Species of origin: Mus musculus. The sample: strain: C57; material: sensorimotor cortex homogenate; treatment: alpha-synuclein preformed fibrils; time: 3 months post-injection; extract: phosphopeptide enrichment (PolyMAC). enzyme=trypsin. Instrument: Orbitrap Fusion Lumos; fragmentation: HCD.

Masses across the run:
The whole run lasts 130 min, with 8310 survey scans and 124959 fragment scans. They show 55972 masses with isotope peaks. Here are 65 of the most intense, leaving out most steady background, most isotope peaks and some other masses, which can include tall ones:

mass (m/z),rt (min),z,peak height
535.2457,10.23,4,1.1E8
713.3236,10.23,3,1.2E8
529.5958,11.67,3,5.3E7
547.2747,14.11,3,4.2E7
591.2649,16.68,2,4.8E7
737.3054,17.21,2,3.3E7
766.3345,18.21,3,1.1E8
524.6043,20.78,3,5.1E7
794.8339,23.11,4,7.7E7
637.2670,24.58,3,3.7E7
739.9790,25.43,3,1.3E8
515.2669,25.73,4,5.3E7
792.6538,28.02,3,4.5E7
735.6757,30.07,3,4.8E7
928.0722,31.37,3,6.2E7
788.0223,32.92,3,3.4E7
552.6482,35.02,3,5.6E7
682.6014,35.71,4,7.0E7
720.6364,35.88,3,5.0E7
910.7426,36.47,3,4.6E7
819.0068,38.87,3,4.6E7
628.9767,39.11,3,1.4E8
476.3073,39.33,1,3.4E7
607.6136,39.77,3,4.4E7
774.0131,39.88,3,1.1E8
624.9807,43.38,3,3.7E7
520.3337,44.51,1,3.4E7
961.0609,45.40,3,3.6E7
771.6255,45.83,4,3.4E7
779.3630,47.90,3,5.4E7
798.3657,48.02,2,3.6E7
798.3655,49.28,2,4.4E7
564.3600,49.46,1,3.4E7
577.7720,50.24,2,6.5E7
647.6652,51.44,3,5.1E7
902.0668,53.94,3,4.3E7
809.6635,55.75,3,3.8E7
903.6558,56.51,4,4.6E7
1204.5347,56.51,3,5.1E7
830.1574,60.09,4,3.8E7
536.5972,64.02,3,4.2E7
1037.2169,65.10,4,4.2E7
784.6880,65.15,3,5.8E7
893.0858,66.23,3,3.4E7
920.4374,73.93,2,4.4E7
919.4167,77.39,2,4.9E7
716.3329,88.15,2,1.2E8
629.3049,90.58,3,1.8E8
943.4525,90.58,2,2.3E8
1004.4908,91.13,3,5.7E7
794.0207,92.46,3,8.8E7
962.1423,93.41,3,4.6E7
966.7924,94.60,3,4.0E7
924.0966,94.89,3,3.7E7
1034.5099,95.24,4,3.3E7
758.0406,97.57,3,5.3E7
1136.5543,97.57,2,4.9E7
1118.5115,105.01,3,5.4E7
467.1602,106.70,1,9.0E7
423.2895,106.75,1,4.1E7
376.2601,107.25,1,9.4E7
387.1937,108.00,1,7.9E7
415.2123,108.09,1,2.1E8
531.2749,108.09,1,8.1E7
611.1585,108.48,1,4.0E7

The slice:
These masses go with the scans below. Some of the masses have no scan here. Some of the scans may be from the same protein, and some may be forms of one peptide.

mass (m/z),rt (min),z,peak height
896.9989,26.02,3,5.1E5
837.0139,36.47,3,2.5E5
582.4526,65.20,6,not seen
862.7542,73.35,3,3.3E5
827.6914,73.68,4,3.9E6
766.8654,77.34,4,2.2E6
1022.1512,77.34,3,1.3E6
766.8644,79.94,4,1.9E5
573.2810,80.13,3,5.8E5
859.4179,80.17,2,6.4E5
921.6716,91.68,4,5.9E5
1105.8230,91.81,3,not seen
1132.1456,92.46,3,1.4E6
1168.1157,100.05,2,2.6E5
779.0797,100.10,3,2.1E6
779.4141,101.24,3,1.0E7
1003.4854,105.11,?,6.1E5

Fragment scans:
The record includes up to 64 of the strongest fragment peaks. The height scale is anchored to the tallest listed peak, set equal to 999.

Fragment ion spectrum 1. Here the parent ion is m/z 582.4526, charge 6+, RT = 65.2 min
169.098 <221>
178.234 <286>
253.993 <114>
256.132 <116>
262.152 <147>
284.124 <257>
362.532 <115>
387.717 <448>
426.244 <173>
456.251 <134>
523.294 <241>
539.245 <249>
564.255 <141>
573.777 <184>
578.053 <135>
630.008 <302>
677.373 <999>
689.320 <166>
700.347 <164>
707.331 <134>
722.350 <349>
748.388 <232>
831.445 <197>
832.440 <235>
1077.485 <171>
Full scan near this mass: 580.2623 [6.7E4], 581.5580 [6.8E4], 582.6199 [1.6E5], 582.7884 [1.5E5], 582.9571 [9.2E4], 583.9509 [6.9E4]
Peaks accounted for:
- 426.244: y4
- 523.294: y5
- 262.152: y5(2+)
- 677.373: y7
- 387.717: y8(2+)
- 831.445: y9
- 748.388: y17(2+)
- 832.440: y19(2+)
- 456.251: b4
- 169.098: internal-PA
- 256.132: internal-GPT
- 284.124: internal-PAD
- 539.245: internal-PPAASD
Putative IDs:
1. EQVVTPPAASDIPADS[Phospho]PAPAPPGPTGSAGPPGPPGPR (confidence 0.25)
2. EQVVT[Phospho]PPAASDIPADSPAPAPPGPTGSAGPPGPPGPR (confidence 0.20)
3. EQVVTPPAAS[Phospho]DIPADSPAPAPPGPTGSAGPPGPPGPR (confidence 0.10)

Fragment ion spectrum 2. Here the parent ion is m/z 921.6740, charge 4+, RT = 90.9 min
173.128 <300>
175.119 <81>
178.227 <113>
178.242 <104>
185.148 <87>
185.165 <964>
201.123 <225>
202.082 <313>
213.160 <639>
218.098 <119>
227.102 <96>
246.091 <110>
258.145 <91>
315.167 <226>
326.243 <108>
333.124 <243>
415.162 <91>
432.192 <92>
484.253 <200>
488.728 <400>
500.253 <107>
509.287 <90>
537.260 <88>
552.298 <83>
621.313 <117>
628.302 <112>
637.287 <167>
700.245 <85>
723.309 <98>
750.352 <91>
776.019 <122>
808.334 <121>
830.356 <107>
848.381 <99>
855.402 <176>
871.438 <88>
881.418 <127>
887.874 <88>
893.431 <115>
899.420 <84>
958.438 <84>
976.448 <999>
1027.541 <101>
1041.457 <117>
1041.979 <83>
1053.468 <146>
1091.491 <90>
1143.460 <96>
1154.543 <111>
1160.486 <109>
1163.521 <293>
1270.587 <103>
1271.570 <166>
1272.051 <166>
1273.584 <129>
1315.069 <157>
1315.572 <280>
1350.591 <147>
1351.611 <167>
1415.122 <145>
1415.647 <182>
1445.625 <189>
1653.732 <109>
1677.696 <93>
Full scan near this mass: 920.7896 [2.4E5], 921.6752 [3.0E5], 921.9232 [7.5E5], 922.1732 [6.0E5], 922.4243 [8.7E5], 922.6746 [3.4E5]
Peaks accounted for:
- 484.253: y4
- 621.313: y5
- 750.352: y6
- 976.448: y8
- 488.728: y8(2+)
- 213.160: b2
- 326.243: b3
- 258.145: y2-H2O
- 958.438: y8-H2O
- 1160.486: y10-H3PO4
- 1273.584: y11-H3PO4
- 1445.625: y13-H3PO4
- 887.874: y16-H3PO4(2+)
- 1041.457: y19-H3PO4(2+)
- 1163.521: y21-H3PO4(2+)
- 1271.570: y23-H3PO4(2+)
- 1315.069: y24-H3PO4(2+)
- 1415.122: y26-H3PO4(2+)
- 1027.541: b10-NH3
- 185.165: a2
- 173.128: internal-LS-CO
- 201.123: internal-LS
- 202.082: internal-SN
- 218.098: internal-NM-CO
- 227.102: internal-EP
- 246.091: internal-NM
- 315.167: internal-LSN
- 333.124: internal-SNM
- 432.192: internal-SNMV
- 1315.572: y24-H3PO4(2+) iso1
Putative IDs:
1. VILSNMVSISSEPFGHLVDDGDIS[Phospho]DPEEHHAEK (confidence 0.99)

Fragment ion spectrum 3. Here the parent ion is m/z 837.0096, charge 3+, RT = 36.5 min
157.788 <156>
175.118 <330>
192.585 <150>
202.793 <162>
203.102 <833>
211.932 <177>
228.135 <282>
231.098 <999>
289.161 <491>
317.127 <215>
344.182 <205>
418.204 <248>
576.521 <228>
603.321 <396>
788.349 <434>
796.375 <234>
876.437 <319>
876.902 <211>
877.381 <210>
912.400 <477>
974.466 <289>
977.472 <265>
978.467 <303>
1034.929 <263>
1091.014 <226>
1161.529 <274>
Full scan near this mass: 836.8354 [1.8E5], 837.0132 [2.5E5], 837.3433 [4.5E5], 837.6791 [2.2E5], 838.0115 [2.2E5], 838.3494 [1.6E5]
Peaks accounted for:
- 175.118: y1
- 289.161: y2
- 418.204: y3
- 603.321: y5
- 876.437: y7
- 977.472: y8
- 231.098: b2
- 344.182: b3
- 1161.529: y10-H3PO4
- 203.102: a2
- 228.135: internal-LN
- 317.127: internal-NMA
- 978.467: y8 iso1
Putative IDs:
1. TELNMAC[Carbamidomethyl]NSTQS[Phospho]DTC[Carbamidomethyl]LGKENR (confidence 0.75)
2. TELNMAC[Carbamidomethyl]NS[Phospho]TQSDTC[Carbamidomethyl]LGKENR (confidence 0.10)
3. TELNMAC[Carbamidomethyl]NST[Phospho]QSDTC[Carbamidomethyl]LGKENR (confidence 0.10)
4. TELNMAC[Carbamidomethyl]NSTQSDT[Phospho]C[Carbamidomethyl]LGKENR (confidence 0.05)

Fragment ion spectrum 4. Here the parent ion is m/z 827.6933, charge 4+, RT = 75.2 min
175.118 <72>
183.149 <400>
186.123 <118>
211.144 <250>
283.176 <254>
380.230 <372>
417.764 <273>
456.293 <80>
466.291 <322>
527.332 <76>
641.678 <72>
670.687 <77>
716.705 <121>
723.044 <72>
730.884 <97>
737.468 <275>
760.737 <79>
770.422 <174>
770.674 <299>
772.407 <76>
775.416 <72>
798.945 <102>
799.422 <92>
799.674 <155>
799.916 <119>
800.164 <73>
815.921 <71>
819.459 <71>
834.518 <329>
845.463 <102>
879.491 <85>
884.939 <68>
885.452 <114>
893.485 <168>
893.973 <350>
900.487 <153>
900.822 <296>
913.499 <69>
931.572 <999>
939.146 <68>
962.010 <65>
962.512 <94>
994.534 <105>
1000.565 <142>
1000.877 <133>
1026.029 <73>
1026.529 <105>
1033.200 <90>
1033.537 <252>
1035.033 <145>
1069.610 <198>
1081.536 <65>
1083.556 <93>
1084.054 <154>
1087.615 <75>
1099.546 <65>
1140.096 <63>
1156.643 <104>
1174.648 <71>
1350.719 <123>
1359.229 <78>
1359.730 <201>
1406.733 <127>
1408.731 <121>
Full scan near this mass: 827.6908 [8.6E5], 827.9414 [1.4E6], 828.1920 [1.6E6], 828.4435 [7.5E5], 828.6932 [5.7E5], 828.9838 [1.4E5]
Peaks accounted for:
- 175.118: y1
- 456.293: y4
- 527.332: y5
- 737.468: y7
- 834.518: y8
- 417.764: y8(2+)
- 931.572: y9
- 466.291: y9(2+)
- 939.146: y27(3+)
- 1033.200: y30(3+)
- 799.422: y31(4+)
- 211.144: b2
- 893.485: b18(2+)
- 1081.536: y10-NH3
- 1087.615: y11-H3PO4
- 1174.648: y12-H3PO4
- 1359.229: y27-H3PO4(2+)
- 900.487: b10-H2O
- 1140.096: b23-H3PO4(2+)
- 183.149: a2
- 186.123: internal-GK
- 283.176: internal-PGK
- 380.230: internal-PPGK
- 799.674: y31(4+) iso1
- 1033.537: y30(3+) iso1
- 1359.730: y27-H3PO4(2+) iso1
Putative IDs:
1. LPPGKPGVGDVSRPFSPPIHSSS[Phospho]PPPIAPLAR (confidence 0.50)
2. LPPGKPGVGDVSRPFSPPIHS[Phospho]SSPPPIAPLAR (confidence 0.15)
3. LPPGKPGVGDVSRPFS[Phospho]PPIHSSSPPPIAPLAR (confidence 0.10)
4. LPPGKPGVGDVSRPFSPPIHSS[Phospho]SPPPIAPLAR (confidence 0.10)

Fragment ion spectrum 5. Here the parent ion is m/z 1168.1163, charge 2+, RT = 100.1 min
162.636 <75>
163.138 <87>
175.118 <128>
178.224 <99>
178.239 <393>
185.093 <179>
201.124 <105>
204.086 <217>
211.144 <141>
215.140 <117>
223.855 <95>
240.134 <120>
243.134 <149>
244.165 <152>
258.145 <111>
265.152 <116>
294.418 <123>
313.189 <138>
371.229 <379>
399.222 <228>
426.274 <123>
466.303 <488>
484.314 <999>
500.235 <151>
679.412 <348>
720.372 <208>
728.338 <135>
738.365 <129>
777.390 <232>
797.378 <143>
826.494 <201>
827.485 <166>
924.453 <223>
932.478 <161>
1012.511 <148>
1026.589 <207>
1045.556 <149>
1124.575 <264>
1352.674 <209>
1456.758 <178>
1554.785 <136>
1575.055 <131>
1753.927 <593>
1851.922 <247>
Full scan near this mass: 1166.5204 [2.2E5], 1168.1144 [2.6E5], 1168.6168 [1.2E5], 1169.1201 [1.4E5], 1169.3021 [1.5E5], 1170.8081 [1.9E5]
Peaks accounted for:
- 244.165: y2
- 720.372: y6
- 777.390: y7
- 924.453: y8
- 1124.575: y10
- 1851.922: y17
- 243.134: b2
- 371.229: b3
- 484.314: b4
- 313.189: y3-H3PO4
- 426.274: y4-H3PO4
- 679.412: y7-H3PO4
- 1026.589: y10-H3PO4
- 1456.758: y14-H3PO4
- 1753.927: y17-H3PO4
- 466.303: b4-H2O
- 215.140: a2
- 185.093: internal-PS
- 201.124: internal-SI
- 211.144: internal-LP
- 240.134: internal-EK-H2O
- 258.145: internal-EK
- 500.235: internal-PSISD
Putative IDs:
1. IEKLPSISDLDSIFGPVLS[Phospho]PK (confidence 0.99)

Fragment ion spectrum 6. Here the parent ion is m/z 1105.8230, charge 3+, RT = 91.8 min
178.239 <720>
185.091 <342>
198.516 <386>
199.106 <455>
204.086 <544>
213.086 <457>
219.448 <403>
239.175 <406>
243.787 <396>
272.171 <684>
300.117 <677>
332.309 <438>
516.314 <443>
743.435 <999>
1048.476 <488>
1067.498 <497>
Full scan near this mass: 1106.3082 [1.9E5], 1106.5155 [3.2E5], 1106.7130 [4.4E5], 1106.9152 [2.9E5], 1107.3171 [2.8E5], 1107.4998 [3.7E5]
Peaks accounted for:
- 516.314: y4
- 743.435: y6
- 185.091: b2
- 300.117: b3
Putative IDs:
1. SPDLGEY[Phospho]DPLTQADSDESEDDLVLNLQQK via the M+1 peak (confidence 0.25)
2. SPDLGEYDPLTQADSDES[Phospho]EDDLVLNLQQK via the M+1 peak (confidence 0.15)
3. SPDLGEYDPLTQADS[Phospho]DESEDDLVLNLQQK via the M+1 peak (confidence 0.10)
4. SPDLGEYDPLT[Phospho]QADSDESEDDLVLNLQQK via the M+1 peak (confidence 0.05)

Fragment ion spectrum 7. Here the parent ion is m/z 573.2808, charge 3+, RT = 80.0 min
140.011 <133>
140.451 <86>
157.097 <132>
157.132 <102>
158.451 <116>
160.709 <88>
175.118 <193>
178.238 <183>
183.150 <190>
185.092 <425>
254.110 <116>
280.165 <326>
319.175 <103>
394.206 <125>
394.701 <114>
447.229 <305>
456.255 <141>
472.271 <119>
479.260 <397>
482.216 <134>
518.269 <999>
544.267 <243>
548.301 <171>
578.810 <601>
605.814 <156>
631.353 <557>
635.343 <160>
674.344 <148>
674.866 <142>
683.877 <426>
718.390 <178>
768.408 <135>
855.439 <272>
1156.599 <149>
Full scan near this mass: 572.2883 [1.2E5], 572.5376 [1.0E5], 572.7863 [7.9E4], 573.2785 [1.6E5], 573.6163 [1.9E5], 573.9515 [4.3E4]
Peaks accounted for:
- 175.118: y1
- 447.229: y5
- 518.269: y6
- 631.353: y7
- 768.408: y8
- 855.439: y9
- 1156.599: y12
- 578.810: y12(2+)
- 635.343: y13(2+)
- 683.877: y14(2+)
- 456.255: y14(3+)
- 544.267: y16(3+)
- 185.092: b2
- 674.866: y14-H2O(2+)
- 718.390: y15-H3PO4(2+)
- 254.110: b3-H3PO4
- 157.097: a2
Putative IDs:
1. SPS[Phospho]PISTLSHLAGSAGR (confidence 0.95)

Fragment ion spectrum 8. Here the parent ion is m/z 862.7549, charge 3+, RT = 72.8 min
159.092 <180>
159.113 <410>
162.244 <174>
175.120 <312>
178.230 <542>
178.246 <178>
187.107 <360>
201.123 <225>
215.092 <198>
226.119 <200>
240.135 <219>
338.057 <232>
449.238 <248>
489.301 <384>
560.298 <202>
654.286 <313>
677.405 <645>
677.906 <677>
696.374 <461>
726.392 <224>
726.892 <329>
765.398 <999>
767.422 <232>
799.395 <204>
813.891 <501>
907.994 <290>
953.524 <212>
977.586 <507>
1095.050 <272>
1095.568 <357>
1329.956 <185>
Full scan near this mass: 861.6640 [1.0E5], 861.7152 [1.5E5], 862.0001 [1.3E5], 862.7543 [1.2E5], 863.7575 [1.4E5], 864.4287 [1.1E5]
Peaks accounted for:
- 175.120: y1
- 977.586: y8
- 489.301: y8(2+)
- 726.392: y12(2+)
- 187.107: b2
- 677.405: y12-H3PO4(2+)
- 907.994: y17-H3PO4(2+)
- 1095.050: y21-H3PO4(2+)
- 159.113: a2
- 677.906: y12-H3PO4(2+) iso1
- 726.892: y12(2+) iso1
Putative IDs:
1. SVLSGDDSTGSEPPLS[Phospho]PPERLPIR (confidence 0.90)

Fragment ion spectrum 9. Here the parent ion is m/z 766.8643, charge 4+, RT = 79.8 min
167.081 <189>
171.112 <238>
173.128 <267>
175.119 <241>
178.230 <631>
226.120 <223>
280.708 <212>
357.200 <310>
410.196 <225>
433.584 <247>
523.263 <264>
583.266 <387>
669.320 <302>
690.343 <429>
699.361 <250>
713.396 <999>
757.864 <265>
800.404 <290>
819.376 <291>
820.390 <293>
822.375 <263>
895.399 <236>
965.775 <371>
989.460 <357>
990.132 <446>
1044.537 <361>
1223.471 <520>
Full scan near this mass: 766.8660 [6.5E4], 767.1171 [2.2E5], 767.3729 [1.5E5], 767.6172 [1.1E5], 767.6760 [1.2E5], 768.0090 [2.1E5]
Peaks accounted for:
- 175.119: y1
- 690.343: y6
- 819.376: y7
- 410.196: y7(2+)
- 1044.537: y9
- 171.112: b2
Putative IDs:
1. VAEQTFIKDDYLETLSS[Phospho]PKEC[Carbamidomethyl]GLGQR (confidence 0.25)
2. VAEQTFIKDDY[Phospho]LETLSSPKEC[Carbamidomethyl]GLGQR (confidence 0.10)
3. VAEQTFIKDDYLETLS[Phospho]SPKEC[Carbamidomethyl]GLGQR (confidence 0.10)
4. VAEQTFIKDDYLET[Phospho]LSSPKEC[Carbamidomethyl]GLGQR (confidence 0.05)

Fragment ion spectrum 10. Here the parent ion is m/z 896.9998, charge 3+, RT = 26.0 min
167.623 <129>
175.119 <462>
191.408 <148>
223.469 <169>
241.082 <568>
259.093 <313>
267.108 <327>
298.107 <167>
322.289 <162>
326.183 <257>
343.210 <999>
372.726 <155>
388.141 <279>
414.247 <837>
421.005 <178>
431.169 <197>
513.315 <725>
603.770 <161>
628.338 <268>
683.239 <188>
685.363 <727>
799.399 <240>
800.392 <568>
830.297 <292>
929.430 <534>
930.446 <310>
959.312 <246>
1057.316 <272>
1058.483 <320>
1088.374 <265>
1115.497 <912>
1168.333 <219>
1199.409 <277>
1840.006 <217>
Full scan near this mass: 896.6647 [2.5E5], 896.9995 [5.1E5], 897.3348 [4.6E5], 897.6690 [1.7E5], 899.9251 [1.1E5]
Peaks accounted for:
- 175.119: y1
- 343.210: y3
- 414.247: y4
- 513.315: y5
- 628.338: y6
- 685.363: y7
- 800.392: y8
- 929.430: y9
- 1058.483: y10
- 1115.497: y11
- 267.108: b2
- 1057.316: b8
- 326.183: y3-NH3
- 830.297: b7-H3PO4
- 1088.374: b9-H3PO4
- 241.082: internal-EE-H2O
- 259.093: internal-EE
Putative IDs:
1. EHYS[Phospho]DSEEEEEEGEEDGDVAPAR via the M+1 peak (confidence 0.60)
2. EHYSDS[Phospho]EEEEEEGEEDGDVAPAR via the M+1 peak (confidence 0.35)

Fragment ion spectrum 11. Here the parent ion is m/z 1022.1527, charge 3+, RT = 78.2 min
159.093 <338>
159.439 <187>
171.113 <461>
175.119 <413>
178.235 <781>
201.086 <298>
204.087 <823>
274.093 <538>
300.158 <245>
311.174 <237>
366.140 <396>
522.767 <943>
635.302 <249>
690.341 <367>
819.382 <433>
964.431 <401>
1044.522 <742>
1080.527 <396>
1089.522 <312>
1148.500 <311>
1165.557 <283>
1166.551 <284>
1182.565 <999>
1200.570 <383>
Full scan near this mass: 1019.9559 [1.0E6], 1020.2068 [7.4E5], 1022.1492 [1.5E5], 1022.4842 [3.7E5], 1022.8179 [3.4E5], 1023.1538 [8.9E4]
Peaks accounted for:
- 175.119: y1
- 690.341: y6
- 819.382: y7
- 1044.522: y9
- 522.767: y9(2+)
- 171.113: b2
- 300.158: b3
- 1200.570: y11-H3PO4
- 1089.522: y19-H3PO4(2+)
Putative IDs:
1. VAEQTFIKDDYLETLSS[Phospho]PKEC[Carbamidomethyl]GLGQR (confidence 0.85)
2. VAEQTFIKDDYLETLS[Phospho]SPKEC[Carbamidomethyl]GLGQR (confidence 0.05)

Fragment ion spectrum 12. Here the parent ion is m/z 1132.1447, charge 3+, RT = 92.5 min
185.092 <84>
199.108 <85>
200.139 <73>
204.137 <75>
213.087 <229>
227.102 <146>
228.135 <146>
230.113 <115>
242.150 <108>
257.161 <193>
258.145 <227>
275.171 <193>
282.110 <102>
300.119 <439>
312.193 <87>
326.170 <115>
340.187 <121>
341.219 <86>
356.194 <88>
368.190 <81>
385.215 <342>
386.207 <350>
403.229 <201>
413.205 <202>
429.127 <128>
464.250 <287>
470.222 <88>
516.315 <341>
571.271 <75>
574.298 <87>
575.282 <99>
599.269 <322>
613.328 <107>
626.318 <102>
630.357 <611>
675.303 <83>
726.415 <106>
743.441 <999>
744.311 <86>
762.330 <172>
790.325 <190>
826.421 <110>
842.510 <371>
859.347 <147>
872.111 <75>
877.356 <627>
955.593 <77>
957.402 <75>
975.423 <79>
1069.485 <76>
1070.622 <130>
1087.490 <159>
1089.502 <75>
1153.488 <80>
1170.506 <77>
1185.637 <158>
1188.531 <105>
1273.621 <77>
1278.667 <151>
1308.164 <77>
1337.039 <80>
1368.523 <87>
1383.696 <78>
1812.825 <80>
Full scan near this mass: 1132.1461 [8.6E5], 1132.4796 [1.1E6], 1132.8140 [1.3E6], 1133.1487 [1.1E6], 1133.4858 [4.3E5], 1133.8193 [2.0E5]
Peaks accounted for:
- 275.171: y2
- 403.229: y3
- 516.315: y4
- 630.357: y5
- 743.441: y6
- 842.510: y7
- 955.593: y8
- 1070.622: y9
- 1185.637: y10
- 185.092: b2
- 300.119: b3
- 413.205: b4
- 470.222: b5
- 599.269: b6
- 762.330: b7
- 877.356: b8
- 1087.490: b10
- 1188.531: b11
- 257.161: y2-H2O
- 258.145: y2-NH3
- 386.207: y3-NH3
- 613.328: y5-NH3
- 726.415: y6-NH3
- 282.110: b3-H2O
- 859.347: b8-H2O
- 1069.485: b10-H2O
- 571.271: a6
- 200.139: internal-LN-CO
- 213.087: internal-PD
- 228.135: internal-LN
- 230.113: internal-TQ
- 242.150: internal-LQ
- 312.193: internal-PLT
- 326.170: internal-PDL
- 341.219: internal-LNL
- 356.194: internal-NLQ
- 626.318: internal-PLTQAD
- 675.303: internal-PDLGEY
Putative IDs:
1. SPDLGEYDPLTQADS[Phospho]DES[Phospho]EDDLVLNLQQK (confidence 0.90)
2. SPDLGEYDPLT[Phospho]QADSDES[Phospho]EDDLVLNLQQK (confidence 0.05)

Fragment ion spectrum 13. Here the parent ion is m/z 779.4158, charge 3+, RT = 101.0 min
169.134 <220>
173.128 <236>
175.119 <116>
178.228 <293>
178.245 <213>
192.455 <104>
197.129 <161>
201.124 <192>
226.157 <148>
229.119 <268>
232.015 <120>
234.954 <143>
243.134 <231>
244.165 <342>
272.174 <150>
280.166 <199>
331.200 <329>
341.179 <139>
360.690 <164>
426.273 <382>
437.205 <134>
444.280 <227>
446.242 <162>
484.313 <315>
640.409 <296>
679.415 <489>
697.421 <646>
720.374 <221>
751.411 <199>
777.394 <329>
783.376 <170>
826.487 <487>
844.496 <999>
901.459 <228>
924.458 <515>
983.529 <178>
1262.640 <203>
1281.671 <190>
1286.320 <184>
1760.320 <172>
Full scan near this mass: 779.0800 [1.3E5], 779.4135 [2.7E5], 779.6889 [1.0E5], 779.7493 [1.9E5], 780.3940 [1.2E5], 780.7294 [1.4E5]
Peaks accounted for:
- 244.165: y2
- 720.374: y6
- 360.690: y6(2+)
- 777.394: y7
- 924.458: y8
- 243.134: b2
- 484.313: b4
- 983.529: b9
- 226.157: y2-H2O
- 426.273: y4-H3PO4
- 679.415: y7-H3PO4
- 826.487: y8-H3PO4
- 1281.671: b12-NH3
Putative IDs:
1. IEKLPSISDLDSIFGPVLS[Phospho]PK via the M+1 peak (confidence 0.80)
2. IEKLPSISDLDS[Phospho]IFGPVLSPK via the M+1 peak (confidence 0.10)

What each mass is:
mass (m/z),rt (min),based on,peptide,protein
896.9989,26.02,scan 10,EHYS[Phospho]DSEEEEEEGEEDGDVAPAR via the M+1 peak (site uncertain),Lemd3
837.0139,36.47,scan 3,TELNMAC[Carbamidomethyl]NSTQS[Phospho]DTC[Carbamidomethyl]LGKENR (site uncertain),Kcnc2
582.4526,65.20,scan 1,EQVVTPPAASDIPADS[Phospho]PAPAPPGPTGSAGPPGPPGPR (only a guess),"Sgip1, if the peptide is right"
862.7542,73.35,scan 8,SVLSGDDSTGSEPPLS[Phospho]PPERLPIR,Kcnc2
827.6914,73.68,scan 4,LPPGKPGVGDVSRPFSPPIHSSS[Phospho]PPPIAPLAR (site uncertain),Sgip1
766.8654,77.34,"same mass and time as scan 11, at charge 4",VAEQTFIKDDYLETLSS[Phospho]PKEC[Carbamidomethyl]GLGQR (site uncertain),Sgip1
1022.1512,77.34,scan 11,VAEQTFIKDDYLETLSS[Phospho]PKEC[Carbamidomethyl]GLGQR (site uncertain),Sgip1
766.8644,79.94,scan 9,VAEQTFIKDDYLETLSS[Phospho]PKEC[Carbamidomethyl]GLGQR (only a guess),"Sgip1, if the peptide is right"
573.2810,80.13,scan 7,SPS[Phospho]PISTLSHLAGSAGR,Grm5
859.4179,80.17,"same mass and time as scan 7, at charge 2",SPS[Phospho]PISTLSHLAGSAGR,Grm5
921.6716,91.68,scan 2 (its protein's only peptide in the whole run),VILSNMVSISSEPFGHLVDDGDIS[Phospho]DPEEHHAEK,Eipr1 (rests on one peptide)
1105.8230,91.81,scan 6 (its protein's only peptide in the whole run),SPDLGEY[Phospho]DPLTQADSDESEDDLVLNLQQK via the M+1 peak (only a guess),"Fam234b, if the peptide is right (rests on one peptide)"
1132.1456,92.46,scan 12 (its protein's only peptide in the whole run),SPDLGEYDPLTQADS[Phospho]DES[Phospho]EDDLVLNLQQK (site uncertain),Fam234b (rests on one peptide)
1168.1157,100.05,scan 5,IEKLPSISDLDSIFGPVLS[Phospho]PK,Sgip1
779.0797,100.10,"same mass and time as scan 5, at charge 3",IEKLPSISDLDSIFGPVLS[Phospho]PK,Sgip1
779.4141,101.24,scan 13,IEKLPSISDLDSIFGPVLS[Phospho]PK via the M+1 peak (site uncertain),Sgip1
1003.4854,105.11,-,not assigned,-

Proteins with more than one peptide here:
- Scans 3 and 8: 2 peptides of Voltage-gated potassium channel KCNC2 (Kcnc2, Q14B80). These scans cover residues 515-535 and 542-565 of its 642 residues.
- Scans 4, 5, 11 and 13: 3 peptides of SH3-containing GRB2-like protein 3-interacting protein 1 (Sgip1, Q8VD37). These scans cover residues 282-302, 382-407 and 469-500 of its 806 residues. Scans 1 and 9 may belong here too.